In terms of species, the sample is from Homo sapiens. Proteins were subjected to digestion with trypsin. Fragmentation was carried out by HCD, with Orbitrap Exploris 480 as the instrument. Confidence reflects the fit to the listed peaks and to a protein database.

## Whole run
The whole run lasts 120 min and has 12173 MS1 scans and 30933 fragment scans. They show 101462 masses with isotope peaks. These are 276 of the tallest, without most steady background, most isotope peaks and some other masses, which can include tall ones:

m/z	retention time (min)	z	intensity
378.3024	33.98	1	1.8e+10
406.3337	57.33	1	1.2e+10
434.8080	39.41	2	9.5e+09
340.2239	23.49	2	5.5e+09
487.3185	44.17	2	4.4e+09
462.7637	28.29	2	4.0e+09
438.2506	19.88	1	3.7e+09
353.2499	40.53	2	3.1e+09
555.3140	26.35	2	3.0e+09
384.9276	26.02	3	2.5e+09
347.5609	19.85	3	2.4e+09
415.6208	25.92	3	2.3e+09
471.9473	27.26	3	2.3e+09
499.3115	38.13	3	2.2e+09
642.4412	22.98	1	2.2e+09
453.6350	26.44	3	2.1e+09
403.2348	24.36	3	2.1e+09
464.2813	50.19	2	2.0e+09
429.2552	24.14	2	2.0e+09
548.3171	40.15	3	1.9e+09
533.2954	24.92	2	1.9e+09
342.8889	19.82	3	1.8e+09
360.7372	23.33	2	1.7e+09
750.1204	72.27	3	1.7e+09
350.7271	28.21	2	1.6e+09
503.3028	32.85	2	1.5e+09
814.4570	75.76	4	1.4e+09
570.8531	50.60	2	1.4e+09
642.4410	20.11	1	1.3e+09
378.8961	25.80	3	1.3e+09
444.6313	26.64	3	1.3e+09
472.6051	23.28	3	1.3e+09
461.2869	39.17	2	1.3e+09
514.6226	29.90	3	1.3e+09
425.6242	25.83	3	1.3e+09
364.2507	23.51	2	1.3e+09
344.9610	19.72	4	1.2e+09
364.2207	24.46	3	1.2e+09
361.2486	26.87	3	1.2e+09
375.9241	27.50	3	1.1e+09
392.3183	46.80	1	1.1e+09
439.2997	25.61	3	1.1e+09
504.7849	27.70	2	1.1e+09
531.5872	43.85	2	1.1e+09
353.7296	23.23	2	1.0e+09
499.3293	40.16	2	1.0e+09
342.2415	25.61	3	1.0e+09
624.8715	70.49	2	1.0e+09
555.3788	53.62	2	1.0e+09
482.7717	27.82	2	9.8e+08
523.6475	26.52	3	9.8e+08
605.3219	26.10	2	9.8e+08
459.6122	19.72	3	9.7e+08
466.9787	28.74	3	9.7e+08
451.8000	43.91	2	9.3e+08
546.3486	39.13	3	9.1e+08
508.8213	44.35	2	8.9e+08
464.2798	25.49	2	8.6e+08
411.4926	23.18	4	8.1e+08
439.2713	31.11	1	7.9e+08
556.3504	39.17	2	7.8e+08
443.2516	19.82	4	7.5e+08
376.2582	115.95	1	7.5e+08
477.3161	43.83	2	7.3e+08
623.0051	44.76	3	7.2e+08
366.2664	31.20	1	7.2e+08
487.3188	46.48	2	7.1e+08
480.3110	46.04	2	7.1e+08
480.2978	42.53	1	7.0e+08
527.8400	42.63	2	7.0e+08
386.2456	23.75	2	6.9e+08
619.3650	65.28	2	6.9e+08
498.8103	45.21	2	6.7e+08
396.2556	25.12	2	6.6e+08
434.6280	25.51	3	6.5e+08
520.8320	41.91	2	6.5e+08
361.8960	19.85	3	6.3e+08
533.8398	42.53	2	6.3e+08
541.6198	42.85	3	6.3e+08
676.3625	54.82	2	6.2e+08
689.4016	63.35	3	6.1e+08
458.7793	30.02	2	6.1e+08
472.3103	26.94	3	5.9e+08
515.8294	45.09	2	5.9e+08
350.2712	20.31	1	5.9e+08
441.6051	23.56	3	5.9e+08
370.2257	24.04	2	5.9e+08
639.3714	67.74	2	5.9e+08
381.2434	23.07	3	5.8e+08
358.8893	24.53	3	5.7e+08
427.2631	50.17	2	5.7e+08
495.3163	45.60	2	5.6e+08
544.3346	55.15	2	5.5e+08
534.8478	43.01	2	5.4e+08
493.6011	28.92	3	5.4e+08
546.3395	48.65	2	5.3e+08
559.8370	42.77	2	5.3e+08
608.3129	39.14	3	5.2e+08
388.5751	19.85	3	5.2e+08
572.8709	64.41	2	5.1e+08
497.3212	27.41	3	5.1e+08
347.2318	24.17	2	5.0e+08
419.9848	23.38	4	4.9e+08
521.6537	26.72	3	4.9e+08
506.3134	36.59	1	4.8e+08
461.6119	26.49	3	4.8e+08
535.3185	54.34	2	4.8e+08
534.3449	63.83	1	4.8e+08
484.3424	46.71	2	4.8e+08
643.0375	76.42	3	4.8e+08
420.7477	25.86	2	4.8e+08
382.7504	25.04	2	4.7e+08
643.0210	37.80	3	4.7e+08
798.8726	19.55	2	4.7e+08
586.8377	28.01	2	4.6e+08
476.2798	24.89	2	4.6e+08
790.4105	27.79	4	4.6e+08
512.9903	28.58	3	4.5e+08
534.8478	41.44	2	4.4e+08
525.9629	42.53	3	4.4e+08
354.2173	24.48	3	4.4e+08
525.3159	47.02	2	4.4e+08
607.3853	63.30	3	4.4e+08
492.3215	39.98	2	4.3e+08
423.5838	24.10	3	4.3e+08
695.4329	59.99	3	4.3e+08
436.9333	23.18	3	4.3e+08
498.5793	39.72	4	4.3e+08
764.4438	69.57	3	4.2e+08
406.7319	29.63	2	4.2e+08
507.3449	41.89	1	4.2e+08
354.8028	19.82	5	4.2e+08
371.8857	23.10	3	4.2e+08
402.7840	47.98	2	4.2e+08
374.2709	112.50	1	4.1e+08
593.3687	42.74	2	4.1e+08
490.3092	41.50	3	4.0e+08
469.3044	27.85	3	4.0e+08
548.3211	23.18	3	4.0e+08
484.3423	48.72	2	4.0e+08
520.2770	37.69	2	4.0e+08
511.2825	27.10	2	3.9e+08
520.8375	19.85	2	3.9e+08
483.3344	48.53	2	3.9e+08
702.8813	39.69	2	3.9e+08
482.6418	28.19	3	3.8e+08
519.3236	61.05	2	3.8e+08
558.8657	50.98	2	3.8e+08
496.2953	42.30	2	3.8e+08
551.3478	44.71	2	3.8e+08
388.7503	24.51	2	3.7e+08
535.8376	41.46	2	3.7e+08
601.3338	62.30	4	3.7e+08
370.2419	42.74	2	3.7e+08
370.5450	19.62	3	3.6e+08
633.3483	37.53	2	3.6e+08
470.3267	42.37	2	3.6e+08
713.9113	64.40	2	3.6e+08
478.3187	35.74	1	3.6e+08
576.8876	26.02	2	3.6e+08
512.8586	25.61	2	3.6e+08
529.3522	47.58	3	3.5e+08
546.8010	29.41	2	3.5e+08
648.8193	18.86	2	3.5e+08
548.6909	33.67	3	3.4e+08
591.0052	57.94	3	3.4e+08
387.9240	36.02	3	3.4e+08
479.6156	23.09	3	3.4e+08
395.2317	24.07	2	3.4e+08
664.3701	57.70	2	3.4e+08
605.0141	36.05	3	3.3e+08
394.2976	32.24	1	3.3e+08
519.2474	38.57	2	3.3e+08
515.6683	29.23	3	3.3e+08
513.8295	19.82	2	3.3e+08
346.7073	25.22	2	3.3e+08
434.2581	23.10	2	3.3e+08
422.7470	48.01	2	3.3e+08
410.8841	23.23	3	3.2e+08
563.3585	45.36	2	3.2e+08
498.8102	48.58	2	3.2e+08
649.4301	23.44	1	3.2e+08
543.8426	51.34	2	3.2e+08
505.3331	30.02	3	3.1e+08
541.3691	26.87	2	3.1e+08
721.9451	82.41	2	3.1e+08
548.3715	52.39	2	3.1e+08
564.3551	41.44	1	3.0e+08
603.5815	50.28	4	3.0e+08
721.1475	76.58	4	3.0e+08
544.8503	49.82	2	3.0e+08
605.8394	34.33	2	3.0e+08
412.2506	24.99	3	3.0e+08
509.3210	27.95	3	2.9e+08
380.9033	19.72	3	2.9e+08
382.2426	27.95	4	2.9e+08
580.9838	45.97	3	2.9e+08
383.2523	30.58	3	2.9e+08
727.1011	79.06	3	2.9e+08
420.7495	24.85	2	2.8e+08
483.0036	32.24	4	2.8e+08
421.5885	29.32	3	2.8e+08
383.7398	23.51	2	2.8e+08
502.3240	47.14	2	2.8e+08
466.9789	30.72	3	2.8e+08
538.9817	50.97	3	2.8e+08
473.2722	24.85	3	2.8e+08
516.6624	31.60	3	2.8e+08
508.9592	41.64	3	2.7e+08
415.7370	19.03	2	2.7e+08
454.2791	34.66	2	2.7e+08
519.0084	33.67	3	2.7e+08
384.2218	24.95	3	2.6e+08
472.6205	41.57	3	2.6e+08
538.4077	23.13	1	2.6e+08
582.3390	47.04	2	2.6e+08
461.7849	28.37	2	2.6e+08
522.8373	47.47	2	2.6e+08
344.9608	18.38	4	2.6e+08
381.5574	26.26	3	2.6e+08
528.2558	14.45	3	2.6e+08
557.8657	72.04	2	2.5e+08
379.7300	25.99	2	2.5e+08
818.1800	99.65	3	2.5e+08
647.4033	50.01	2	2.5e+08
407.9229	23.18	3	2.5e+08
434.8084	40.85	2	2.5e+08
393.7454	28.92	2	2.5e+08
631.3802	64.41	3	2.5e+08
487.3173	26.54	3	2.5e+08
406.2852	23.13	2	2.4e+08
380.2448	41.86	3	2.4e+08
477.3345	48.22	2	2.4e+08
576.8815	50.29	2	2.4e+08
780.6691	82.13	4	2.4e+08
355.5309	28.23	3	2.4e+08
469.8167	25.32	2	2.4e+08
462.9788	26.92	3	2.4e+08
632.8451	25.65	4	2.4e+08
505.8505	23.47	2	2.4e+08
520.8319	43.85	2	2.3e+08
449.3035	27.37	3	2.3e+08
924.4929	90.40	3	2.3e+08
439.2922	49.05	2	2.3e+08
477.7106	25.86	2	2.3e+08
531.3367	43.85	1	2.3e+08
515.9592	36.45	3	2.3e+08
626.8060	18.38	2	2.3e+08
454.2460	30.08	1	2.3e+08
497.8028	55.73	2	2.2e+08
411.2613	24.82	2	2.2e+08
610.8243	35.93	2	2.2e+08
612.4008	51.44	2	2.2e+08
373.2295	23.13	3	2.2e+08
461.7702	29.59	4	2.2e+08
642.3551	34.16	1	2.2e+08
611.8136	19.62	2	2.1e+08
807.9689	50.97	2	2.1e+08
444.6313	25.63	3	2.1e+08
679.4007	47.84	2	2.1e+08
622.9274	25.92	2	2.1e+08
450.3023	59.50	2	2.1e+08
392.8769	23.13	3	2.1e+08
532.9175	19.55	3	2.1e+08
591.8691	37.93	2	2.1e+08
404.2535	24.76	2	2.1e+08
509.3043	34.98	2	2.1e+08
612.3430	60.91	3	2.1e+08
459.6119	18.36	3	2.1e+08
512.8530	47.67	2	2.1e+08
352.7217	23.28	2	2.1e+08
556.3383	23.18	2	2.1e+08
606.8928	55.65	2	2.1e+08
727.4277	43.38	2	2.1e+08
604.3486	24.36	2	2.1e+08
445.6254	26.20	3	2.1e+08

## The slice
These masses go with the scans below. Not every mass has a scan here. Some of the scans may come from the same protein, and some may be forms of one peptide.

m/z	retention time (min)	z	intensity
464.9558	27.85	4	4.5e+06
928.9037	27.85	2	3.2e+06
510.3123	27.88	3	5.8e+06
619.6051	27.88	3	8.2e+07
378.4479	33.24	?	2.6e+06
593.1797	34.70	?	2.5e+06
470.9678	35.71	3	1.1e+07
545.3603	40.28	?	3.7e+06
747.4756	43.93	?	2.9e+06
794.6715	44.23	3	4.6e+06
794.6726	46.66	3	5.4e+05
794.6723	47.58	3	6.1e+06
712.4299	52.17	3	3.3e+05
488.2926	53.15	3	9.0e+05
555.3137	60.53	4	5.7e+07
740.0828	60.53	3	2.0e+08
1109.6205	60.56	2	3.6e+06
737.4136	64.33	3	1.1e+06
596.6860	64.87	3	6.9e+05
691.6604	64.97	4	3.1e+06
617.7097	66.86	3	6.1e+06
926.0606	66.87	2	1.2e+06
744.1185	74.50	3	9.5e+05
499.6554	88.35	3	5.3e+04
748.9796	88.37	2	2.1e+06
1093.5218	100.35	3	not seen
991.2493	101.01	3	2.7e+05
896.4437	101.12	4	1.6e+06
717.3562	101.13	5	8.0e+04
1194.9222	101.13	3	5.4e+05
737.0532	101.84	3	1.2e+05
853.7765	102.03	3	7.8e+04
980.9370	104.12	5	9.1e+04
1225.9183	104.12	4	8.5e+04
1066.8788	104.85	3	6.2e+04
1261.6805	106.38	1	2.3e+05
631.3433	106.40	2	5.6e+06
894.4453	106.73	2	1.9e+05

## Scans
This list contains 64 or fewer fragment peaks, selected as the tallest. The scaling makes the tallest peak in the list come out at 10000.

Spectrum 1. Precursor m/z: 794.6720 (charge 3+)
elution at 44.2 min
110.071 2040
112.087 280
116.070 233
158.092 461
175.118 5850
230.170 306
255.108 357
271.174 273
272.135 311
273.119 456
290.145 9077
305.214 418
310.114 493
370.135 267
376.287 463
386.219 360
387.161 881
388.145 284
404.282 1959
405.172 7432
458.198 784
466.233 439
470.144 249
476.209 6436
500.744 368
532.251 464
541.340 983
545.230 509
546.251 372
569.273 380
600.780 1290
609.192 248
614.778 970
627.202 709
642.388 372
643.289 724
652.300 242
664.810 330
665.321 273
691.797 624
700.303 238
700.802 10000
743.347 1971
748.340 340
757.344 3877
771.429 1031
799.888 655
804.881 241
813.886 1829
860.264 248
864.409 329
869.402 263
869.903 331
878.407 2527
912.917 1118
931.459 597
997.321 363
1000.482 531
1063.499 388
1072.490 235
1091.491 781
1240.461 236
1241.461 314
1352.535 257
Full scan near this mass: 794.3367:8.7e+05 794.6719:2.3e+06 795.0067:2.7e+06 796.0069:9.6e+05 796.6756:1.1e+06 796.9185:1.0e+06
Proposed sequence: (tmtpro)-VHTEC(cam)C(cam)HGDLLEC(triox)ADDR (90%)
From: Albumin (ALB, P02768)
Explained peaks:
- 700.802: b9++
- 290.145: y2+
- 405.172: y3+
- 476.209: y4+
- 175.118: y1+
- 757.344: b10++
- 878.407: b12++
- 110.071: Imm-H
- 404.282: b1+
- 813.886: b11++
- 771.429: b4+
- 541.340: b2+
- 614.778: b7++
- 387.161: y3-H2O+
- 458.198: y4-H2O+
- 1091.491: b6+
- 643.289: b8++
- 627.202: y5+
- 691.797: b9-H2O++
- 931.459: b5+
- 310.114: HGD internal
- 376.287: a1+
- 158.092: y1-NH3+
- 273.119: y2-NH3+
- 466.233: b5++
- 305.214: whole tag
- 1063.499: a6+
- 642.388: b3+
- 546.251: b6++
- 386.219: b4++
- 748.340: b10-H2O++
- 869.903: b12-H2O++ isotope
- 272.135: y2-H2O+
- 388.145: y3-NH3+
- 112.087: Imm-R-NH3
- 271.174: b2++
- 869.402: b12-H2O++
- 470.144: C(cam)HGD internal
- 609.192: y5-H2O+
- 804.881: b11-H2O++

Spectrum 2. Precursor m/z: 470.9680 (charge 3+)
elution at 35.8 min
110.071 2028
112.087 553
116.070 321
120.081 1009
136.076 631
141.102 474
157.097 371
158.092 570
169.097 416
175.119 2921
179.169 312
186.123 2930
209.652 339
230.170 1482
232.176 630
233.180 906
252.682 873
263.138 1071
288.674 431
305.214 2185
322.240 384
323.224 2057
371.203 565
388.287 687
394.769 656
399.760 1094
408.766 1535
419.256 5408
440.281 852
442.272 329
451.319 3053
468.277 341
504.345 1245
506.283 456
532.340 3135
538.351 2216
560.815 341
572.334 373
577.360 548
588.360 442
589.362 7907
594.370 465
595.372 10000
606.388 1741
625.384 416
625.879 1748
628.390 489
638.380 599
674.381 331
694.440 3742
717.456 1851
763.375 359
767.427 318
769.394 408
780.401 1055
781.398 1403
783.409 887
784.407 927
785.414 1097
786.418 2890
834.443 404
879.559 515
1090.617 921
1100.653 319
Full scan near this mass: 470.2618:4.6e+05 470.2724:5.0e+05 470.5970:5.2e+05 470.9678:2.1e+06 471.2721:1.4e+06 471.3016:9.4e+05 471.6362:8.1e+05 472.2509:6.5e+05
Proposed sequence: NLGK(tmtpro)VGSK(tmtpro) (95%)
From: Albumin (ALB, P02768)
Explained peaks:
- 595.372: y3+
- 694.440: y4+
- 451.319: y1+
- 538.351: y2+
- 305.214: whole tag
- 717.456: b4+
- 408.766: b5++
- 399.760: b5-H2O++
- 577.360: y3-H2O+

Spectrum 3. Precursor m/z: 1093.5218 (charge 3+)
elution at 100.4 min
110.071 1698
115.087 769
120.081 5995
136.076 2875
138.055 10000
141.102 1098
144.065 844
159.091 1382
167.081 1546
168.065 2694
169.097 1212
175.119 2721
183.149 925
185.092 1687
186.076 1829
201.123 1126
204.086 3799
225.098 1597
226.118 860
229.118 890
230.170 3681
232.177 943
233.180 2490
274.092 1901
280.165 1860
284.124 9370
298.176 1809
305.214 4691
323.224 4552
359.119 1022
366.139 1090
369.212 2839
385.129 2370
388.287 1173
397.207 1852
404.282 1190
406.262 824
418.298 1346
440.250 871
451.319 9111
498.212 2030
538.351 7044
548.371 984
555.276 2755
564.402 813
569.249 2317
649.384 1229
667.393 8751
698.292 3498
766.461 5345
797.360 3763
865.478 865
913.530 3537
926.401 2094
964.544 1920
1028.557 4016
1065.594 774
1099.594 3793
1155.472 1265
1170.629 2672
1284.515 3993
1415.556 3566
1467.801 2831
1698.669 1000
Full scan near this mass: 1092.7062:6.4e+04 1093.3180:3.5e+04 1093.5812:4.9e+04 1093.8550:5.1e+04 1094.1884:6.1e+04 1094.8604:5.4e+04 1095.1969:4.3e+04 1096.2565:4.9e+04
Proposed sequence: SHC(cam)IAEVENDEMPADLPSLAADFVESK(tmtpro) (99%)
From: Albumin (ALB, P02768)
Explained peaks:
- 284.124: PAD internal
- 451.319: y1+
- 667.393: y3+
- 538.351: y2+
- 120.081: Imm-F
- 766.461: y4+
- 305.214: whole tag
- 1028.557: y6+
- 1284.515: b11+
- 1099.594: y7+
- 797.360: b7+
- 1415.556: b12+
- 913.530: y5+
- 698.292: b6+
- 369.212: PSLA internal
- 1467.801: y11+
- 555.276: PSLAAD internal
- 1170.629: y8+
- 385.129: b3+
- 569.249: b5+
- 926.401: b8+
- 498.212: b4+
- 280.165: LPS-H2O internal
- 397.207: PADL internal
- 298.176: LPS internal
- 110.071: Imm-H
- 185.092: PS internal
- 225.098: b2+
- 167.081: PS-H2O internal
- 1155.472: b10+
- 649.384: y3-H2O+
- 169.097: PA internal
- 201.123: SL internal
- 141.102: PA-CO internal
- 359.119: END internal
- 1698.669: b15+
- 229.118: EV internal
- 440.250: PSLAA internal

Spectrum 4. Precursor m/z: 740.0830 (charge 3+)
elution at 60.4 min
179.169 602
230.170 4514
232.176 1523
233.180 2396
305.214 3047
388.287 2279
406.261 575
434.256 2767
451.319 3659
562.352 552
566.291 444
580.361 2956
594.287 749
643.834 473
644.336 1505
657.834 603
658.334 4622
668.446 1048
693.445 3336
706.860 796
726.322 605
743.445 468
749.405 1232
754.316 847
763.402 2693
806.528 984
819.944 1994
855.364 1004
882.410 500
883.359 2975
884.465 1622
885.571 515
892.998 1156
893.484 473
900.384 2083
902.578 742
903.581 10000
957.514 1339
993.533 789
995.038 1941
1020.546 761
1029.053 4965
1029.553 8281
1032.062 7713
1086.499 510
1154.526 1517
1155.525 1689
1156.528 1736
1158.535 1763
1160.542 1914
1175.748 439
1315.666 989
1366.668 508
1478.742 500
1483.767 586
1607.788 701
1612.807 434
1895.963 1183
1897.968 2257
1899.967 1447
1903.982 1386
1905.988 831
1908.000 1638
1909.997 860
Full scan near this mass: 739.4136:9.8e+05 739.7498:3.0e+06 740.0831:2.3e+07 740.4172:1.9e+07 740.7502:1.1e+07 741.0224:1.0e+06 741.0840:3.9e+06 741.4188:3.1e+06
Proposed sequence: (tmtpro)-EC(cam)C(cam)EK(tmtpro)PLLEK(tmtpro) (99%)
From: Albumin (ALB, P02768)
Explained peaks:
- 903.581: y5+
- 658.334: b5++
- 451.319: y1+
- 693.445: y3+
- 305.214: whole tag
- 883.359: b4+
- 580.361: y2+
- 434.256: b1+
- 763.402: b7++
- 819.944: b8++
- 884.465: b9++
- 892.998: y9++
- 668.446: y6++
- 855.364: a4+
- 1315.666: b5+
- 806.528: y4+
- 754.316: b3+
- 706.860: b6++
- 594.287: b2+
- 726.322: a3+
- 406.261: a1+
- 562.352: y2-H2O+
- 885.571: y5-H2O+
- 882.410: C(cam)C(cam)EK(tmtpro) internal
- 566.291: a2+

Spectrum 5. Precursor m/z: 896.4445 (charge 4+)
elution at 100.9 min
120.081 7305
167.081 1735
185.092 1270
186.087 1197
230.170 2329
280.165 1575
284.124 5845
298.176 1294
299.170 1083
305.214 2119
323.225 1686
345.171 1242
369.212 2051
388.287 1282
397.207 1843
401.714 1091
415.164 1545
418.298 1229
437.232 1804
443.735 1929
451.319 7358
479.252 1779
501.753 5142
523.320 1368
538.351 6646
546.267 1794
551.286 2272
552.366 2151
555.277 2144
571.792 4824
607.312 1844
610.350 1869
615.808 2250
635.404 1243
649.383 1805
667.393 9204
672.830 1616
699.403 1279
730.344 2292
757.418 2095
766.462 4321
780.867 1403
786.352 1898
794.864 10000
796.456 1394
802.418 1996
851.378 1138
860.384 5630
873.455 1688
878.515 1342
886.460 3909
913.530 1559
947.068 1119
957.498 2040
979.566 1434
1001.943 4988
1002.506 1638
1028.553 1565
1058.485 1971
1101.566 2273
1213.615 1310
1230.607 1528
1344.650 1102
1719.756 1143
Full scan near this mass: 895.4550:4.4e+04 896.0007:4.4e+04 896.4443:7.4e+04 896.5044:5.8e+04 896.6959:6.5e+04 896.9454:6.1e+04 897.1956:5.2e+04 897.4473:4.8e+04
Against scan 3, the neutral mass is about 304.21 Da heavier. The peaks in common include that scan's y1+, y2+, y3+, y4+, y5+ and y6+. Shifted by that mass: that scan's b4+ to 802.418, b5+ to 873.455, b6+ to 1002.506, b7+ to 1101.566, b8+ to 1230.607.
Proposed sequence: (tmtpro)-SHC(cam)IAEVENDEMPADLPSLAADFVESK(tmtpro) (99%)
From: Albumin (ALB, P02768)
Explained peaks:
- 794.864: b11++
- 667.393: y3+
- 451.319: y1+
- 120.081: Imm-F
- 538.351: y2+
- 284.124: PAD internal
- 860.384: b12++
- 501.753: b6++
- 1001.943: b15++
- 766.462: y4+
- 730.344: b10++
- 1101.566: b7+
- 551.286: b7++
- 615.808: b8++
- 555.277: PSLAAD internal
- 305.214: whole tag
- 369.212: PSLA internal
- 802.418: b4+
- 1058.485: b16++
- 786.352: b11-NH3++
- 397.207: PADL internal
- 649.383: y3-H2O+
- 437.232: b5++
- 167.081: PS-H2O internal
- 873.455: b5+
- 1002.506: b6+
- 672.830: b9++
- 280.165: LPS-H2O internal
- 1028.553: y6+
- 913.530: y5+
- 415.164: MPAD internal
- 1230.607: b8+
- 298.176: LPS internal
- 185.092: PS internal
- 345.171: b3++
- 1719.756: b12+
- 851.378: b12-H2O++
- 1344.650: b9+
- 401.714: b4++

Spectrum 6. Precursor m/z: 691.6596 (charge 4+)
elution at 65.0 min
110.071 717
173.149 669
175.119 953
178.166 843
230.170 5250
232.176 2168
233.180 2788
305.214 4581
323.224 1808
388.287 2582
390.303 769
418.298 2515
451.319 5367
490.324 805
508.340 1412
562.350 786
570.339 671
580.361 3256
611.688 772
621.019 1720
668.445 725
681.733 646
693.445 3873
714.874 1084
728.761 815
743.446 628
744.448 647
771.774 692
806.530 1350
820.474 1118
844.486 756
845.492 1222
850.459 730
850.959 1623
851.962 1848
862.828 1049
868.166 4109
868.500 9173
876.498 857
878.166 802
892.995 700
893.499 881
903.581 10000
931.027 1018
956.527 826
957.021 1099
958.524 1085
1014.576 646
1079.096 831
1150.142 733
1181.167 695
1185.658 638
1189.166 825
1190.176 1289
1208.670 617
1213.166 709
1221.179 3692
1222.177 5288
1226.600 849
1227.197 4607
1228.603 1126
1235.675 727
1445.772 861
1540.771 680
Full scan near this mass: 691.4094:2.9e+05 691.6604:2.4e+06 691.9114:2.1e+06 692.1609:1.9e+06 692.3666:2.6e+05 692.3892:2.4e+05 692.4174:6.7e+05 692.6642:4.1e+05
Compared with scan 4, the neutral mass is about 545.38 Da heavier. Recurring here: that scan's y1+, y2+, y3+, y4+, y5+, y6++ and y9++. Moved by the same mass, divided by the ion's charge: scan 4's b5++ to 931.027 (b7++ here).
Proposed sequence: (tmtpro)-LK(tmtpro)EC(cam)C(cam)EK(tmtpro)PLLEK(tmtpro) (99%)
From: Albumin (ALB, P02768)
Explained peaks:
- 903.581: y5+
- 451.319: y1+
- 305.214: whole tag
- 693.445: y3+
- 580.361: y2+
- 418.298: b1+
- 621.019: b7+++
- 806.530: y4+
- 714.874: b6++
- 931.027: b7++
- 893.499: y9++ isotope
- 728.761: b10+++
- 490.324: b3++
- 562.350: y2-H2O+
- 390.303: a1+
- 668.445: y6++
- 892.995: y9++
- 771.774: b11+++
- 570.339: b4++

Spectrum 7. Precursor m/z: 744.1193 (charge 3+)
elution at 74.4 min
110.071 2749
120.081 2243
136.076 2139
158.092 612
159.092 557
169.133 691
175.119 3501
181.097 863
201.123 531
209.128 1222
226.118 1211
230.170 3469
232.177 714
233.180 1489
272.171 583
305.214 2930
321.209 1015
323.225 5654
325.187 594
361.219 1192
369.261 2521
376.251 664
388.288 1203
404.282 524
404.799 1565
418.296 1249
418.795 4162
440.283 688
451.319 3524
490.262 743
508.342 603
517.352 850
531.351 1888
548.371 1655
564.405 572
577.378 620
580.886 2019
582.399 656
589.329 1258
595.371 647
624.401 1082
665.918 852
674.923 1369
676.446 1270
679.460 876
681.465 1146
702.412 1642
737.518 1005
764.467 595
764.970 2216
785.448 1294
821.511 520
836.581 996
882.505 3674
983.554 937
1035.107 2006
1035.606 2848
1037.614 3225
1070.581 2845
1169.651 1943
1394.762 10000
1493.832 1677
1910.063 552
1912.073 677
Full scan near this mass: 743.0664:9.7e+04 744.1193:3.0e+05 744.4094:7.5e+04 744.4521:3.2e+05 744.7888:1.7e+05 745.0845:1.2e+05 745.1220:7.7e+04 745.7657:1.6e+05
Proposed sequence: (tmtpro)-K(tmtpro)VPQVSTPT(-h2o)LVEVSR (90%)
From: Albumin (ALB, P02768)
Explained peaks:
- 1394.762: y13+
- 418.795: b2++
- 882.505: y8+
- 175.119: y1+
- 305.214: whole tag
- 1070.581: y10+
- 369.261: b1++
- 764.970: b9++
- 580.886: b5++
- 1169.651: y11+
- 531.351: b4++
- 1493.832: y14+
- 702.412: y6+
- 674.923: b7++
- 785.448: y7+
- 589.329: y5+
- 226.118: PQ internal
- 361.219: y3+
- 624.401: b6++
- 737.518: b1+
- 836.581: b2+
- 983.554: y9+
- 181.097: PT(-h2o) internal
- 665.918: b7-H2O++
- 490.262: y4+
- 158.092: y1-NH3+
- 325.187: VPQ internal
- 821.511: b10++

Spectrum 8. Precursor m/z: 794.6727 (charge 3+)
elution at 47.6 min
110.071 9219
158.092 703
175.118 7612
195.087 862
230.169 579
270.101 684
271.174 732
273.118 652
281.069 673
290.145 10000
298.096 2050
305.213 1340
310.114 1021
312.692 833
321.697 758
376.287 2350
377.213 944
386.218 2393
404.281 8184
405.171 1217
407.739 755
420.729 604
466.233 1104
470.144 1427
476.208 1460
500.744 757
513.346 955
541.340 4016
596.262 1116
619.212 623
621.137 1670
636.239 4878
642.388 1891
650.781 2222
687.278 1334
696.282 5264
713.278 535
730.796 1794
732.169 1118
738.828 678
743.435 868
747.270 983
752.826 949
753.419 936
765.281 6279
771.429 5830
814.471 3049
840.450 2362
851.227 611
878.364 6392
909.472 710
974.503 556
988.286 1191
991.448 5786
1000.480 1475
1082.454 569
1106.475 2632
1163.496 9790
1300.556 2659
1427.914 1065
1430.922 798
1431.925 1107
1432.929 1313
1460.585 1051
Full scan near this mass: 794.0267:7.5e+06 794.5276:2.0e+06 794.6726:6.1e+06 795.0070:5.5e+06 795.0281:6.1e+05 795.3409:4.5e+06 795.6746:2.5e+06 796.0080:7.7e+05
Same precursor as scan 1, but 3 min later. A modification may sit on another residue here, which would move the fragments between the two sites. Recurring here: scan 1's b3+, b4+, b4++, b5++, y1+, y2+, y3+ and y4+.
Proposed sequence: (tmtpro)-VHTEC(cam)C(triox)HGDLLEC(cam)ADDR (90%)
From: Albumin (ALB, P02768)
Explained peaks:
- 290.145: y2+
- 1163.496: y10+
- 110.071: Imm-H
- 404.281: b1+
- 175.118: y1+
- 878.364: y7+
- 765.281: y6+
- 771.429: b4+
- 991.448: y8+
- 696.282: b9++
- 636.239: y5+
- 541.340: b2+
- 1300.556: y11+
- 1106.475: y9+
- 386.218: b4++
- 376.287: a1+
- 650.781: y11++
- 642.388: b3+
- 476.208: y4+
- 305.213: whole tag
- 687.278: b9-H2O++
- 405.171: y3+
- 466.233: b5++
- 310.114: HGD internal
- 747.270: y6-H2O+
- 513.346: a2+
- 752.826: b10++
- 377.213: b4-H2O++
- 753.419: b4-H2O+
- 743.435: a4+
- 195.087: HG internal
- 312.692: b3-H2O++
- 321.697: b3++
- 271.174: b2++
- 158.092: y1-NH3+
- 273.118: y2-NH3+
- 619.212: y5-NH3+
- 1082.454: b6+

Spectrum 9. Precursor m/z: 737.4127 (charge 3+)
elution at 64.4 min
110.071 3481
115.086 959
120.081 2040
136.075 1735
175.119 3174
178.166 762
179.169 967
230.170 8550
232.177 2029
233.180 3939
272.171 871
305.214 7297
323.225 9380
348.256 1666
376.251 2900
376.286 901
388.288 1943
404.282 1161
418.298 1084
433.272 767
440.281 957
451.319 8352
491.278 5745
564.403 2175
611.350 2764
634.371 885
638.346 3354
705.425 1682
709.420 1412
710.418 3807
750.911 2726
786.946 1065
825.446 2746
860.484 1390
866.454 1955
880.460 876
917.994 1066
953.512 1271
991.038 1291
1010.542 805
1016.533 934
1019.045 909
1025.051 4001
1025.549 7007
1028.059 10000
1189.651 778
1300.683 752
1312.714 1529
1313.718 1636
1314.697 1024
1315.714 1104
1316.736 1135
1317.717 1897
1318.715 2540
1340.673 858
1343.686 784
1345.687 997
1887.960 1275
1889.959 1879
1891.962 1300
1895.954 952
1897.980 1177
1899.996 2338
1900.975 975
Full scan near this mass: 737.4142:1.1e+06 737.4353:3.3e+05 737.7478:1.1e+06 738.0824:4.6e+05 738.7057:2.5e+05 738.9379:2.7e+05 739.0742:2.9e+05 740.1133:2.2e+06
Proposed sequence: (tmtpro)-ADFVESK(tmtpro)DVC(cam)K(tmtpro) (99%)
From: Albumin (ALB, P02768)
Explained peaks:
- 451.319: y1+
- 305.214: whole tag
- 491.278: b2+
- 710.418: y3+
- 638.346: b3+
- 376.251: b1+
- 611.350: y2+
- 825.446: y4+
- 750.911: b8++
- 120.081: Imm-F
- 866.454: b5+
- 348.256: a1+
- 860.484: y9++
- 917.994: y10++
- 786.946: y8++
- 880.460: b10++

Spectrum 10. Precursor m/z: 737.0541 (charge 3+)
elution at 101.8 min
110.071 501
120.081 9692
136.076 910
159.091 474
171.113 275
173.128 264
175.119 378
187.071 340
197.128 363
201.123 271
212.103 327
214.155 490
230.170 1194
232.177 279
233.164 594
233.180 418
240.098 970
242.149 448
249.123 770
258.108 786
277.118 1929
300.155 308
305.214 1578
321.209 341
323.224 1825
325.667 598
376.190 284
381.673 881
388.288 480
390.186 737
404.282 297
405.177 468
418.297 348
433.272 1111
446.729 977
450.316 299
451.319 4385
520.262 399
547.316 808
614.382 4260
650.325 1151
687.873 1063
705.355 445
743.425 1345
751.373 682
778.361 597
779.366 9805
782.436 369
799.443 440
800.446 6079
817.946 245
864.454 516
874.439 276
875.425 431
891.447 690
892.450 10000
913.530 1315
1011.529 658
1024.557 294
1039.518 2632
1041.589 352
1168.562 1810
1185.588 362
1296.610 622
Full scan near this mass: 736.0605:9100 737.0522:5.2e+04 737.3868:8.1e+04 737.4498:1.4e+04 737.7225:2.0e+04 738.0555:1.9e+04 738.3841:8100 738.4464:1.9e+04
Proposed sequence: (tmtpro)-QNCELFEQLGEYK(tmtpro) (99%)
From: Albumin (ALB, P02768)
Explained peaks:
- 892.450: b5+
- 779.366: b4+
- 120.081: Imm-F
- 800.446: y4+
- 451.319: y1+
- 614.382: y2+
- 1039.518: b6+
- 277.118: FE internal
- 1168.562: b7+
- 305.214: whole tag
- 743.425: y3+
- 913.530: y5+
- 650.325: b3+
- 433.272: b1+
- 240.098: EQ-H2O internal
- 136.076: Imm-Y
- 547.316: b2+
- 258.108: EQ internal
- 249.123: FE-CO internal
- 751.373: a4+
- 1011.529: a6+
- 1296.610: b8+
- 864.454: a5+
- 214.155: QL-CO internal
- 405.177: FEQ internal
- 242.149: QL internal
- 875.425: b5-NH3+
- 782.436: y4-H2O+
- 1041.589: y6+
- 187.071: GE internal
- 300.155: LGE internal
- 1024.557: y6-NH3+
- 874.439: b5-H2O+
- 171.113: LG internal

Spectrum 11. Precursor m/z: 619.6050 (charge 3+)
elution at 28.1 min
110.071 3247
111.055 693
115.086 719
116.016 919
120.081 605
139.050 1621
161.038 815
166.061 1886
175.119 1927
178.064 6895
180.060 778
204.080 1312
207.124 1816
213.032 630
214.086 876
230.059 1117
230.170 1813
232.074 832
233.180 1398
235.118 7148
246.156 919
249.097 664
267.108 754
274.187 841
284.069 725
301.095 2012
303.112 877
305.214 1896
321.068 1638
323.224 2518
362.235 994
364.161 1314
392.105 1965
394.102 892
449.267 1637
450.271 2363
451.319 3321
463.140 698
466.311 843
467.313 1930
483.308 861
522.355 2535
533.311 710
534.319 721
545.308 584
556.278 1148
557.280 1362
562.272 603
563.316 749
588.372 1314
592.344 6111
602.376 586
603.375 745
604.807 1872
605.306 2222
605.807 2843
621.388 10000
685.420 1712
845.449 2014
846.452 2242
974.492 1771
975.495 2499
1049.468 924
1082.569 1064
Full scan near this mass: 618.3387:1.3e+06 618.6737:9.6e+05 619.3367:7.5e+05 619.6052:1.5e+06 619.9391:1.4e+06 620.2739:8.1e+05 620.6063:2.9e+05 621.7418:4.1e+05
Proposed sequence: C(cam)C(cam)AAADPHEC(cam)YAK(tmtpro) (99%)
From: Albumin (ALB, P02768)
Explained peaks:
- 451.319: y1+
- 110.071: Imm-H
- 605.807: y7++ 2nd isotope
- 522.355: y2+
- 605.306: y7++ isotope
- 845.449: y4+
- 392.105: b3+
- 305.214: whole tag
- 604.807: y7++
- 974.492: y5+
- 685.420: y3+
- 321.068: b2+
- 556.278: y6++
- 463.140: b4+

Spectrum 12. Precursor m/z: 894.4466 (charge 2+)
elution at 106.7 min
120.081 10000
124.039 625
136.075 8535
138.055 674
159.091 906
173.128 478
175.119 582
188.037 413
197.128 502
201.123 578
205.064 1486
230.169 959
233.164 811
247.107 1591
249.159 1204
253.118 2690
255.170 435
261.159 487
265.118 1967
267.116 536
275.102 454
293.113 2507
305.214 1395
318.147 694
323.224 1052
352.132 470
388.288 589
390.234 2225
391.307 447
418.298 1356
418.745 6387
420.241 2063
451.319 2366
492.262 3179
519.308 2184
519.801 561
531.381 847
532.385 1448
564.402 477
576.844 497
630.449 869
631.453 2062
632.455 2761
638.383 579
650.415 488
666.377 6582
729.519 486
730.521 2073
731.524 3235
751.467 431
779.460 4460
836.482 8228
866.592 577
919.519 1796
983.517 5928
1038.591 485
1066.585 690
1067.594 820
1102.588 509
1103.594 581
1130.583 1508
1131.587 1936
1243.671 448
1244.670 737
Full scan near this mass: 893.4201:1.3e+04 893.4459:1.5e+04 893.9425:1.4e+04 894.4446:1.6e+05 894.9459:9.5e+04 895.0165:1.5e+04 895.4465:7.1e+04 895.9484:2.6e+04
Proposed sequence: (tmtpro)-DVFLGM(ox)FLYEYA (99%)
From: Albumin (ALB, P02768)
Explained peaks:
- 120.081: Imm-F
- 136.075: Imm-Y
- 836.482: b5+
- 666.377: b3+
- 983.517: b6+
- 779.460: b4+
- 253.118: y2+
- 293.113: YE internal
- 519.308: b2+
- 420.241: b1+
- 265.118: YE-CO internal
- 1131.587: b7+ isotope
- 919.519: b6-CH4SO+
- 1130.583: b7+
- 205.064: GM(ox) internal
- 305.214: whole tag
- 1067.594: b7-CH4SO+ isotope
- 233.164: FL-CO internal
- 318.147: LGM(ox) internal
- 1066.585: b7-CH4SO+
- 1103.594: a7+ isotope
- 638.383: a3+
- 1102.588: a7+
- 261.159: FL internal
- 352.132: GM(ox)F internal
- 275.102: YE-H2O internal
- 1243.671: b8+
- 751.467: a4+

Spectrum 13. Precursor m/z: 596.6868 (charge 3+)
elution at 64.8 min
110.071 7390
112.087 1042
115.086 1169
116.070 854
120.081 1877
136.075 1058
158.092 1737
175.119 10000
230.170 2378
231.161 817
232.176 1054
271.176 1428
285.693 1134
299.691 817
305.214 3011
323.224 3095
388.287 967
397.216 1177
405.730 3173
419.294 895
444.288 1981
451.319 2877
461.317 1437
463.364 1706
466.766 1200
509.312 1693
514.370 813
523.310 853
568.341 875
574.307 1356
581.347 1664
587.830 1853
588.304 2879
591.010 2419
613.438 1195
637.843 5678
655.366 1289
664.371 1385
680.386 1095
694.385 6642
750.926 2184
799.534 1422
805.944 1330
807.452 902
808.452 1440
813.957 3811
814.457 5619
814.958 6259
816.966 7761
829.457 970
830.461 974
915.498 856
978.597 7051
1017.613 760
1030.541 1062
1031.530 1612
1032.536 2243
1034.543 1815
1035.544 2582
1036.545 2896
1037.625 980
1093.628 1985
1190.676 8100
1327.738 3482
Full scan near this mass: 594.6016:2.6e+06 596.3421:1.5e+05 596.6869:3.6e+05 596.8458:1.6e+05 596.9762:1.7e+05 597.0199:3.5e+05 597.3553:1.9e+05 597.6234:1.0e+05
Proposed sequence: unassigned

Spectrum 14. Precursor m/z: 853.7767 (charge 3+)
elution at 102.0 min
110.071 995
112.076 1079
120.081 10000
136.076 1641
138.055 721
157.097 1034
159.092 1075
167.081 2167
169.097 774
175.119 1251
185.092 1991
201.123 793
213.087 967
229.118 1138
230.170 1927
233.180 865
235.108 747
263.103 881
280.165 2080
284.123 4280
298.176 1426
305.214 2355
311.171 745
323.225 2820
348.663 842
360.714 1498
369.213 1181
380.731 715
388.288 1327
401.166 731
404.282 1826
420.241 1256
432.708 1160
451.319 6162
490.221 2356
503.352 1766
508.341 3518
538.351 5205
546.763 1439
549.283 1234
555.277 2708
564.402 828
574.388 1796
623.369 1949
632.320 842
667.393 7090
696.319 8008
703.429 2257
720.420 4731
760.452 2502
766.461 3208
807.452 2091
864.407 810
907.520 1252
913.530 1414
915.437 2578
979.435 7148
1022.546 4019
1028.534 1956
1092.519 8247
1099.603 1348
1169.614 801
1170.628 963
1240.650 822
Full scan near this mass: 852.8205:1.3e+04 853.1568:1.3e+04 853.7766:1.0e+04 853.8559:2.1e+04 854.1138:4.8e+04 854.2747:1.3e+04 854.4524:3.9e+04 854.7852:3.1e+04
Relative to scan 3, this peptide measures about 719.24 Da lighter. The peaks in common include scan 3's y1+, y2+, y3+, y4+, y5+, y7+ and y8+. Shifted by that mass: scan 3's b12+ to 696.319 (b3+ here), b15+ to 979.435 (b6+ here).
Proposed sequence: (tmtpro)-DEM(ox)PADLPSLAADFVESK(tmtpro) (99%)
From: Albumin (ALB, P02768)
Explained peaks:
- 120.081: Imm-F
- 1092.519: b7+
- 696.319: b3+
- 979.435: b6+
- 667.393: y3+
- 451.319: y1+
- 538.351: y2+
- 284.123: PAD internal
- 766.461: y4+
- 555.277: PSLAAD internal
- 915.437: b6-CH4SO+
- 305.214: whole tag
- 167.081: PS-H2O internal
- 280.165: LPS-H2O internal
- 185.092: PS internal
- 298.176: LPS internal
- 913.530: y5+
- 1099.603: y7+
- 420.241: b1+
- 549.283: b2+
- 369.213: PSLA internal
- 229.118: DL internal
- 157.097: PS-CO internal
- 1170.628: y8+
- 263.103: DF internal
- 632.320: b3-CH4SO+
- 864.407: b5+
- 201.123: SL internal
- 169.097: PA internal
- 235.108: DF-CO internal

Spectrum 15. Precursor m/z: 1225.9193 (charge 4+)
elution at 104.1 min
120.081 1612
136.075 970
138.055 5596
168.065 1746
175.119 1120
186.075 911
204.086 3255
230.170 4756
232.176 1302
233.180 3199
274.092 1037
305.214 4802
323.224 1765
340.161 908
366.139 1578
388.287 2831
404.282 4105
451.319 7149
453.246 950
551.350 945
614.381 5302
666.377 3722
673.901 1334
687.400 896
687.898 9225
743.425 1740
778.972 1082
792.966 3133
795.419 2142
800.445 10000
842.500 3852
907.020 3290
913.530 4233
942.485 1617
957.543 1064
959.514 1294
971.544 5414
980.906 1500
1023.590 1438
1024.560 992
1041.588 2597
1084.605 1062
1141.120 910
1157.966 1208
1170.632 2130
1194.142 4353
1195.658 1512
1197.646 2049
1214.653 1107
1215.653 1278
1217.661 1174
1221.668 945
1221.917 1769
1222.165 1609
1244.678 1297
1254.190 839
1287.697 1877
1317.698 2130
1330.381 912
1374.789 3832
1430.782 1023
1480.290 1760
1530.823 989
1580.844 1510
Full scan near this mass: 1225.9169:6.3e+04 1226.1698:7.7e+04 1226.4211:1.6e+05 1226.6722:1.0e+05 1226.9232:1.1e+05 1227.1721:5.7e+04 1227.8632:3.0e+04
Compared with scan 10, the neutral mass is about 2691.51 Da heavier. The peaks in common include scan 10's y1+, y2+, y3+, y4+, y5+ and y6+.
Proposed sequence: (tmtpro)-VFDEFK(tmtpro)PLVEEPQNLIK(tmtpro)QNC(cam)ELFEQLGEYK(tmtpro) (99%)
From: Albumin (ALB, P02768)
Explained peaks:
- 800.445: y4+
- 687.898: b6++
- 451.319: y1+
- 971.544: b11++
- 614.381: y2+
- 305.214: whole tag
- 913.530: y5+
- 404.282: b1+
- 842.500: b9++
- 1374.789: b6+
- 666.377: b3+
- 907.020: b10++
- 792.966: b8++
- 1041.588: y6+
- 795.419: b4+
- 1170.632: y7+
- 1317.698: y8+
- 1221.917: precursor-NH3++++ isotope
- 1480.290: y19++
- 743.425: y3+
- 942.485: b5+
- 120.081: Imm-F
- 1222.165: precursor-NH3++++ 2nd isotope
- 1430.782: y9+
- 1024.560: y6-NH3+
- 136.075: Imm-Y
- 453.246: PQNL internal
- 1221.668: precursor-NH3++++
- 551.350: b2+
- 1141.120: b14++
- 340.161: PQN internal

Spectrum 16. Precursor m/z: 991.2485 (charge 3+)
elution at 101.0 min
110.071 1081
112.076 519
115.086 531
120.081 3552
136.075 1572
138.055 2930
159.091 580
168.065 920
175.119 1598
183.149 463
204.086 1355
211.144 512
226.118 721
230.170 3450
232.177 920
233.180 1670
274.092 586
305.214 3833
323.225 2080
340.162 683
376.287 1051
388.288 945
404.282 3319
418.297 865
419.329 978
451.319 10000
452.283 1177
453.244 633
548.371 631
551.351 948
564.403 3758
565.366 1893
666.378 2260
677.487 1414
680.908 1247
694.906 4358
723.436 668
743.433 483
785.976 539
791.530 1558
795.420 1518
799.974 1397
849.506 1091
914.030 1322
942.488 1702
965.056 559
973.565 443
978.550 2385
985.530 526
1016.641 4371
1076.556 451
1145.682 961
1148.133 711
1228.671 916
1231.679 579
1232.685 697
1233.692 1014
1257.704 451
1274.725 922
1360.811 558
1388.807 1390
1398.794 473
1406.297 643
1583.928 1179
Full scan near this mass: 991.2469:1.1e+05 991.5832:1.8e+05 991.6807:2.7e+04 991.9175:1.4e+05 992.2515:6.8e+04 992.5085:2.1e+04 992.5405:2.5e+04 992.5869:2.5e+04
Proposed sequence: (tmtpro)-VFDE(me)FK(tmtpro)PLVEEPQNLIK(tmtpro) (40%) / none of these (60%)
From: Albumin (ALB, P02768), if the peptide is right
Explained peaks:
- 451.319: y1+
- 1016.641: y6+
- 694.906: b6++
- 305.214: whole tag
- 564.403: y2+
- 120.081: Imm-F
- 404.282: b1+
- 978.550: b11++
- 666.378: b3+
- 791.530: y4+
- 677.487: y3+
- 799.974: b8++
- 1388.807: b6+
- 914.030: b10++
- 1583.928: y11+
- 849.506: b9++
- 376.287: a1+
- 1145.682: y7+
- 551.351: b2+
- 1274.725: y8+
- 226.118: PQ internal
- 1148.133: b14++
- 340.162: PQN internal
- 723.436: E(me)FK(tmtpro) internal
- 453.244: PQNL internal
- 1360.811: a6+
- 211.144: PL internal
- 743.433: b7++
- 183.149: PL-CO internal
- 1257.704: y8-NH3+

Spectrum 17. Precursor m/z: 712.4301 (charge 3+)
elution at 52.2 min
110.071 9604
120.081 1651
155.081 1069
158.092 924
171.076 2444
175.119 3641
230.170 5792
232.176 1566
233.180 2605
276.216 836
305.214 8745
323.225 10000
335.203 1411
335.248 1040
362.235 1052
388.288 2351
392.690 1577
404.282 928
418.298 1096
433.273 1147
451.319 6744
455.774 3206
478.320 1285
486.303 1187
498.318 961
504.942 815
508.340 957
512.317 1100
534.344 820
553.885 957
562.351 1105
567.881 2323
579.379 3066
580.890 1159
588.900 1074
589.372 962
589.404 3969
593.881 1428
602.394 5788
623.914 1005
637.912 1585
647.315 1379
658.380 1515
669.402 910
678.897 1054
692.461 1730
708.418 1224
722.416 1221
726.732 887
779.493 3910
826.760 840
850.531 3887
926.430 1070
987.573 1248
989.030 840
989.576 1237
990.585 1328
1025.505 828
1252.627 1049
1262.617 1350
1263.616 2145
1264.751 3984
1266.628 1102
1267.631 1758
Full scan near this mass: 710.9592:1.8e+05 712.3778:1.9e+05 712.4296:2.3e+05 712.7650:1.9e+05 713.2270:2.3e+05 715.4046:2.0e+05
Proposed sequence: (tmtpro)-QRLK(tmtpro)C(triox)ASLQK(tmtpro) (90%)
From: Albumin (ALB, P02768)
Explained peaks:
- 305.214: whole tag
- 451.319: y1+
- 779.493: y4+
- 850.531: y5+
- 579.379: y2+
- 567.881: b4++
- 692.461: y3+
- 708.418: y7-H2O++
- 722.416: b7++
- 433.273: b1+
- 562.351: y2-NH3+
- 678.897: b6++
- 589.372: b2+

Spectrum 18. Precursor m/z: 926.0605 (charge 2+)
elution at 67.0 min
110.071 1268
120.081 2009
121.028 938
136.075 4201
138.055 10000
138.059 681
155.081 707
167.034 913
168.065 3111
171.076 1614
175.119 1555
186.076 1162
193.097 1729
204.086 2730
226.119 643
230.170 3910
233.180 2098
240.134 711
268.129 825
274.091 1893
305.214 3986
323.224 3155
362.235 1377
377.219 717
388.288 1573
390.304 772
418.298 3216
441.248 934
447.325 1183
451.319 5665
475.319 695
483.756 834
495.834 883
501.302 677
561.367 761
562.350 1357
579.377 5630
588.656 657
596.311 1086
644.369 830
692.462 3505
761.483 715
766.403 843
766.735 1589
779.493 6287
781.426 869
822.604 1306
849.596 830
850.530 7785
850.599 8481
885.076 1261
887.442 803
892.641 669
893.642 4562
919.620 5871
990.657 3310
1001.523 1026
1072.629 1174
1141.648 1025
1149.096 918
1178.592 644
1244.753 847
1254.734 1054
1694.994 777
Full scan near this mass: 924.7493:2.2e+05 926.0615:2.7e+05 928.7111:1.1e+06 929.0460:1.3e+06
Against scan 17, this peptide measures about 284.16 Da lighter. Recurring here: that scan's y1+, y2+, y3+, y4+ and y5+.
Proposed sequence: (tmtpro)-LK(tmtpro)C(triox)ASLQK(tmtpro) (90%)
From: Albumin (ALB, P02768)
Explained peaks:
- 850.599: b2+
- 850.530: y5+
- 779.493: y4+
- 451.319: y1+
- 579.377: y2+
- 305.214: whole tag
- 692.462: y3+
- 418.298: b1+
- 562.350: y2-NH3+
- 822.604: a2+
- 1072.629: b4+
- 1254.734: b6-H2O+
- 1001.523: y6+
- 1141.648: b5-H2O+
- 390.304: a1+
- 561.367: y2-H2O+
- 761.483: y4-H2O+

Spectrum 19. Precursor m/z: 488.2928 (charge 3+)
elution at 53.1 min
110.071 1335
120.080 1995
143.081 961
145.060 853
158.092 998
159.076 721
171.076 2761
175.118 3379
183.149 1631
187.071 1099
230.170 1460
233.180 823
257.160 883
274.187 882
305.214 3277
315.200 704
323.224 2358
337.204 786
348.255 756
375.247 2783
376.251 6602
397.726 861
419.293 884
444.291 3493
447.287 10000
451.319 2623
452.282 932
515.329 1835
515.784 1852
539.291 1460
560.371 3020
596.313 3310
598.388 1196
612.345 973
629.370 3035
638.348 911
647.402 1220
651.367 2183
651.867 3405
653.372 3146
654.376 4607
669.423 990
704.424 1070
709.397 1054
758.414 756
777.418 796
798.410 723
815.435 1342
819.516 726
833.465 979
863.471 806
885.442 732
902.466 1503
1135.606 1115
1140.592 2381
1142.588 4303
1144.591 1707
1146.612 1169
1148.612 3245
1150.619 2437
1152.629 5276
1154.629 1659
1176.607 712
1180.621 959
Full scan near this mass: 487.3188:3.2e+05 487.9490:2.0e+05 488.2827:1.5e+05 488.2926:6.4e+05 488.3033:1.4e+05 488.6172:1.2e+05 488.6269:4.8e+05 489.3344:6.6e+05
Proposed sequence: (tmtpro)-FGERAFK(tmtpro) (90%)
From: Albumin (ALB, P02768)
Explained peaks:
- 305.214: whole tag
- 451.319: y1+
- 120.080: Imm-F
- 598.388: y2+
- 669.423: y3+
- 452.282: b1+
- 638.348: b3+
- 397.726: b4++
- 777.418: b4-NH3+

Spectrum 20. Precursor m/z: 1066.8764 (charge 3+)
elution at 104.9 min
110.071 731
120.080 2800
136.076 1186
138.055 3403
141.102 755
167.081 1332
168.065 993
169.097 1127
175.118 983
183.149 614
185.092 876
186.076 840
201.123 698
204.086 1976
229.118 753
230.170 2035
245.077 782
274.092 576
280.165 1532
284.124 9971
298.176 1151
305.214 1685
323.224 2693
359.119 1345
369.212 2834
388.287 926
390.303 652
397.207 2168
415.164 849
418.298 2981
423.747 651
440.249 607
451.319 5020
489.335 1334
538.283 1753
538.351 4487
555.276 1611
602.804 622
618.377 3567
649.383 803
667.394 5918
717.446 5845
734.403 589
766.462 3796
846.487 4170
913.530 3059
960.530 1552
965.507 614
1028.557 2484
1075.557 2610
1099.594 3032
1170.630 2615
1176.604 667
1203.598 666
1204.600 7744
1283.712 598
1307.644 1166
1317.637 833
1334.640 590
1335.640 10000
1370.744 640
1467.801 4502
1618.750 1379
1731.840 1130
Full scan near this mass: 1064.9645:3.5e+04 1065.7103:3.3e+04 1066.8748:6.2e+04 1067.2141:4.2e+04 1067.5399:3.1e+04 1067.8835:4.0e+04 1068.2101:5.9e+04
Relative to scan 3, the neutral mass is about 79.94 Da lighter. Shared peaks include that scan's y2+, y3+, y4+, y5+, y6+, y7+, y8+ and y11+. Moved by the same mass: that scan's b10+ to 1075.557 (b7+ here), b11+ to 1204.600 (b8+ here), b12+ to 1335.640 (b9+ here), b15+ to 1618.750 (b12+ here).
Proposed sequence: (tmtpro)-IAEVENDEMPADLPSLAADFVESK(tmtpro) (90%)
From: Albumin (ALB, P02768)
Explained peaks:
- 1335.640: b9+
- 284.124: PAD internal
- 1204.600: b8+
- 667.394: y3+
- 717.446: b4+
- 451.319: y1+
- 1467.801: y11+
- 538.351: y2+
- 846.487: b5+
- 766.462: y4+
- 618.377: b3+
- 913.530: y5+
- 1099.594: y7+
- 418.298: b1+
- 369.212: PSLA internal
- 120.080: Imm-F
- 1170.630: y8+
- 1075.557: b7+
- 1028.557: y6+
- 397.207: PADL internal
- 305.214: whole tag
- 555.276: PSLAAD internal
- 960.530: b6+
- 280.165: LPS-H2O internal
- 1618.750: b12+
- 359.119: END internal
- 489.335: b2+
- 167.081: PS-H2O internal
- 1307.644: a9+
- 298.176: LPS internal
- 1731.840: b13+
- 169.097: PA internal
- 185.092: PS internal
- 415.164: MPAD internal
- 1317.637: b9-H2O+
- 649.383: y3-H2O+
- 245.077: DE internal
- 141.102: PA-CO internal
- 229.118: EV internal
- 201.123: SL internal
- 1176.604: a8+
- 390.303: a1+
- 1370.744: y10+
- 440.249: PSLAA internal
- 1283.712: y9+
- 734.403: y11++

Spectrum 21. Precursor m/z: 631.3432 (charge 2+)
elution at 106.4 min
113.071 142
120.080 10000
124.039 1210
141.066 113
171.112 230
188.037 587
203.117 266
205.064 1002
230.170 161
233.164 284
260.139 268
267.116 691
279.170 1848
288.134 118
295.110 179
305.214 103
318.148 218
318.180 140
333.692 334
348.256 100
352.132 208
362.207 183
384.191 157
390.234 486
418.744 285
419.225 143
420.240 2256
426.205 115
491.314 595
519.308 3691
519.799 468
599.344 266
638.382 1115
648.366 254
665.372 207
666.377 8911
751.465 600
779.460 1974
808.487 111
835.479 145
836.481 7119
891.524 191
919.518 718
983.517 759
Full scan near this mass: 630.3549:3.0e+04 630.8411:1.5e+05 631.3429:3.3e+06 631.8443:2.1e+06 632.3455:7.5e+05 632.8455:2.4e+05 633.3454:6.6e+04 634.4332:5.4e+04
Against scan 12, the neutral mass is about 526.21 Da lighter. Recurring here: scan 12's b1+, b2+, b3+, b4+, b5+ and b6+.
Proposed sequence: (tmtpro)-DVFLGM(ox)FL (99%)
From: Albumin (ALB, P02768)
Explained peaks:
- 120.080: Imm-F
- 666.377: b3+
- 836.481: b5+
- 519.308: b2+
- 420.240: b1+
- 779.460: b4+
- 279.170: y2+
- 638.382: a3+
- 205.064: GM(ox) internal
- 983.517: b6+
- 919.518: b6-CH4SO+
- 267.116: M(ox)F-CO internal
- 751.465: a4+
- 491.314: a2+
- 599.344: precursor-CH4SO++
- 648.366: b3-H2O+
- 171.112: LG internal
- 318.148: LGM(ox) internal
- 352.132: GM(ox)F internal
- 362.207: y3-CH4SO+
- 295.110: M(ox)F internal
- 419.225: y4-CH4SO+
- 318.180: FLG internal
- 426.205: y3+
- 808.487: a5+
- 305.214: whole tag

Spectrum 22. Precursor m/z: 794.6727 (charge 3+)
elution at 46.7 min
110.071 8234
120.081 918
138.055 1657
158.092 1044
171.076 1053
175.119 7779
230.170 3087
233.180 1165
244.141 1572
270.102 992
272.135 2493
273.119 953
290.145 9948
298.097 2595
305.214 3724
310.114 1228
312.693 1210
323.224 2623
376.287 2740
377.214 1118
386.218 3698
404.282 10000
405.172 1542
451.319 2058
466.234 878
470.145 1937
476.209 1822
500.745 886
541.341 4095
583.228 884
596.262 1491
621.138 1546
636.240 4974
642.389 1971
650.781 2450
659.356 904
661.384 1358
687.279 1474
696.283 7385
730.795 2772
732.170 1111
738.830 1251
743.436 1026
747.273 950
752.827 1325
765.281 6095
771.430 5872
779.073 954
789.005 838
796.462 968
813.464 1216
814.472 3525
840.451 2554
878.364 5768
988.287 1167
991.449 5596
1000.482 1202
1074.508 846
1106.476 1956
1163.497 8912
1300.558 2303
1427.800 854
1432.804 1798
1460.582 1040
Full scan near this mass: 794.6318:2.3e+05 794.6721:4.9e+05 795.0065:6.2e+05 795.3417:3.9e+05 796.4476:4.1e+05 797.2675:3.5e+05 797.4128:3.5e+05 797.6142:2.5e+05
The same precursor as scan 8. A modification may sit on another residue here, which would move the fragments between the two sites. Shared peaks include scan 8's y5+, y6+, y7+, y8+, y9+, y10+, y11+ and y11++.
Proposed sequence: (tmtpro)-VHTEC(triox)C(cam)HGDLLEC(cam)ADDR (90%)
From: Albumin (ALB, P02768)
Explained peaks:
- 404.282: b1+
- 290.145: y2+
- 1163.497: y10+
- 110.071: Imm-H
- 175.119: y1+
- 696.283: b9++
- 765.281: y6+
- 771.430: b4+
- 878.364: y7+
- 991.449: y8+
- 636.240: y5+
- 541.341: b2+
- 305.214: whole tag
- 386.218: b4++
- 730.795: y12++
- 376.287: a1+
- 298.097: C(cam)H internal
- 272.135: y2-H2O+
- 650.781: y11++
- 1300.558: y11+
- 642.389: b3+
- 1106.476: y9+
- 470.145: C(cam)HGD internal
- 476.209: y4+
- 405.172: y3+
- 687.279: b9-H2O++
- 752.827: b10++
- 310.114: HGD internal
- 312.693: b3-H2O++
- 377.214: b4-H2O++
- 158.092: y1-NH3+
- 1460.582: y12+
- 743.436: a4+
- 270.102: C(cam)H-CO internal
- 273.119: y2-NH3+
- 747.273: y6-H2O+
- 789.005: precursor-NH3+++

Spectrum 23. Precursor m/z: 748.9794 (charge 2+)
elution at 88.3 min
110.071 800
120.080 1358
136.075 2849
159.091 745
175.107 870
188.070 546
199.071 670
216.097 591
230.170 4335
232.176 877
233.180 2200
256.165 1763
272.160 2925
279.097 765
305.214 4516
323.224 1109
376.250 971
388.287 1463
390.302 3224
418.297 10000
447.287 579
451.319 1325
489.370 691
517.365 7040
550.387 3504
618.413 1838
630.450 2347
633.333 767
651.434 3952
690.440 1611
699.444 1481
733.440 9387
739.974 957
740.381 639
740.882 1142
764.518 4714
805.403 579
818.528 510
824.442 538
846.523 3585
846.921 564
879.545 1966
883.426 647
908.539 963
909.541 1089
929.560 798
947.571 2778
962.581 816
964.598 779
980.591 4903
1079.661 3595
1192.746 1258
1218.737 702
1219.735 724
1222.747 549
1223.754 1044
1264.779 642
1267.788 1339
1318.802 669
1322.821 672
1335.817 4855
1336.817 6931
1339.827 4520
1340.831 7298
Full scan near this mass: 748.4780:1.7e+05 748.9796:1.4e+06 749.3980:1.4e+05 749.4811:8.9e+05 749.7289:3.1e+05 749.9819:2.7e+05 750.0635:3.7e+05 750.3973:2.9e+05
Proposed sequence: (tmtpro)-LVTDLTK(tmtpro)V (99%)
From: Albumin (ALB, P02768)
Explained peaks:
- 418.297: b1+
- 733.440: b4+
- 517.365: b2+
- 980.591: y6+
- 764.518: y4+
- 305.214: whole tag
- 651.434: y3+
- 1079.661: y7+
- 846.523: b5+
- 550.387: y2+
- 390.302: a1+
- 947.571: b6+
- 879.545: y5+
- 618.413: b3+
- 690.440: b7++
- 739.974: precursor-H2O++
- 962.581: y6-H2O+
- 929.560: b6-H2O+
- 489.370: a2+
- 818.528: a5+

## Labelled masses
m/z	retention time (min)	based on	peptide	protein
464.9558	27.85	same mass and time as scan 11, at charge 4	C(cam)C(cam)AAADPHEC(cam)YAK(tmtpro)	ALB
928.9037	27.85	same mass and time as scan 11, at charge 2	C(cam)C(cam)AAADPHEC(cam)YAK(tmtpro)	ALB
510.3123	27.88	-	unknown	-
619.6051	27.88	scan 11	C(cam)C(cam)AAADPHEC(cam)YAK(tmtpro)	ALB
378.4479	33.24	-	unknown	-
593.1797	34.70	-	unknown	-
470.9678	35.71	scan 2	NLGK(tmtpro)VGSK(tmtpro)	ALB
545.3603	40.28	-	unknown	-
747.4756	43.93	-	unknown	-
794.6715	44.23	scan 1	(tmtpro)-VHTEC(cam)C(cam)HGDLLEC(triox)ADDR	ALB
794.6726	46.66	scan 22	(tmtpro)-VHTEC(triox)C(cam)HGDLLEC(cam)ADDR	ALB
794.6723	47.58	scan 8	(tmtpro)-VHTEC(cam)C(triox)HGDLLEC(cam)ADDR	ALB
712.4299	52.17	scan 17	(tmtpro)-QRLK(tmtpro)C(triox)ASLQK(tmtpro)	ALB
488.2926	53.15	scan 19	(tmtpro)-FGERAFK(tmtpro)	ALB
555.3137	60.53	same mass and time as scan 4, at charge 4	(tmtpro)-EC(cam)C(cam)EK(tmtpro)PLLEK(tmtpro)	ALB
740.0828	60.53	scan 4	(tmtpro)-EC(cam)C(cam)EK(tmtpro)PLLEK(tmtpro)	ALB
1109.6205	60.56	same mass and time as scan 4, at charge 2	(tmtpro)-EC(cam)C(cam)EK(tmtpro)PLLEK(tmtpro)	ALB
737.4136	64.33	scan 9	(tmtpro)-ADFVESK(tmtpro)DVC(cam)K(tmtpro)	ALB
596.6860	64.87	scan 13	unknown	-
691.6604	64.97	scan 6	(tmtpro)-LK(tmtpro)EC(cam)C(cam)EK(tmtpro)PLLEK(tmtpro)	ALB
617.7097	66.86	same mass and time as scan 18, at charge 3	(tmtpro)-LK(tmtpro)C(triox)ASLQK(tmtpro)	ALB
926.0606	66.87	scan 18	(tmtpro)-LK(tmtpro)C(triox)ASLQK(tmtpro)	ALB
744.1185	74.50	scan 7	(tmtpro)-K(tmtpro)VPQVSTPT(-h2o)LVEVSR	ALB
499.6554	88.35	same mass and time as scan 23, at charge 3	(tmtpro)-LVTDLTK(tmtpro)V	ALB
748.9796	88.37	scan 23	(tmtpro)-LVTDLTK(tmtpro)V	ALB
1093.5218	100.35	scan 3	SHC(cam)IAEVENDEMPADLPSLAADFVESK(tmtpro)	ALB
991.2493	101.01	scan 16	(tmtpro)-VFDE(me)FK(tmtpro)PLVEEPQNLIK(tmtpro) (only a guess)	ALB, if the peptide is right
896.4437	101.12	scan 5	(tmtpro)-SHC(cam)IAEVENDEMPADLPSLAADFVESK(tmtpro)	ALB
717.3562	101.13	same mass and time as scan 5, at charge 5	(tmtpro)-SHC(cam)IAEVENDEMPADLPSLAADFVESK(tmtpro)	ALB
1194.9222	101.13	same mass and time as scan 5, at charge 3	(tmtpro)-SHC(cam)IAEVENDEMPADLPSLAADFVESK(tmtpro)	ALB
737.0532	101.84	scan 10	(tmtpro)-QNCELFEQLGEYK(tmtpro)	ALB
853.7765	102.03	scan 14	(tmtpro)-DEM(ox)PADLPSLAADFVESK(tmtpro)	ALB
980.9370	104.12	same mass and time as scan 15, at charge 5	(tmtpro)-VFDEFK(tmtpro)PLVEEPQNLIK(tmtpro)QNC(cam)ELFEQLGEYK(tmtpro)	ALB
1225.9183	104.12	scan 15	(tmtpro)-VFDEFK(tmtpro)PLVEEPQNLIK(tmtpro)QNC(cam)ELFEQLGEYK(tmtpro)	ALB
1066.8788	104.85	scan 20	(tmtpro)-IAEVENDEMPADLPSLAADFVESK(tmtpro)	ALB
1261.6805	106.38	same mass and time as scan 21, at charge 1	(tmtpro)-DVFLGM(ox)FL	ALB
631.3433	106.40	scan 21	(tmtpro)-DVFLGM(ox)FL	ALB
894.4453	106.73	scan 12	(tmtpro)-DVFLGM(ox)FLYEYA	ALB

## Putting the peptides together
- Scans 1, 2, 3, 4, 5, 6, 7, 8, 9, 10, 11, 12, 14, 15, 17, 18, 19, 20, 21, 22 and 23: 18 peptides of Albumin (ALB, P02768). These scans cover residues 220-236, 258-281, 299-341, 348-359, 384-426 and 438-460 of its 609 residues. Scan 16 may belong here too.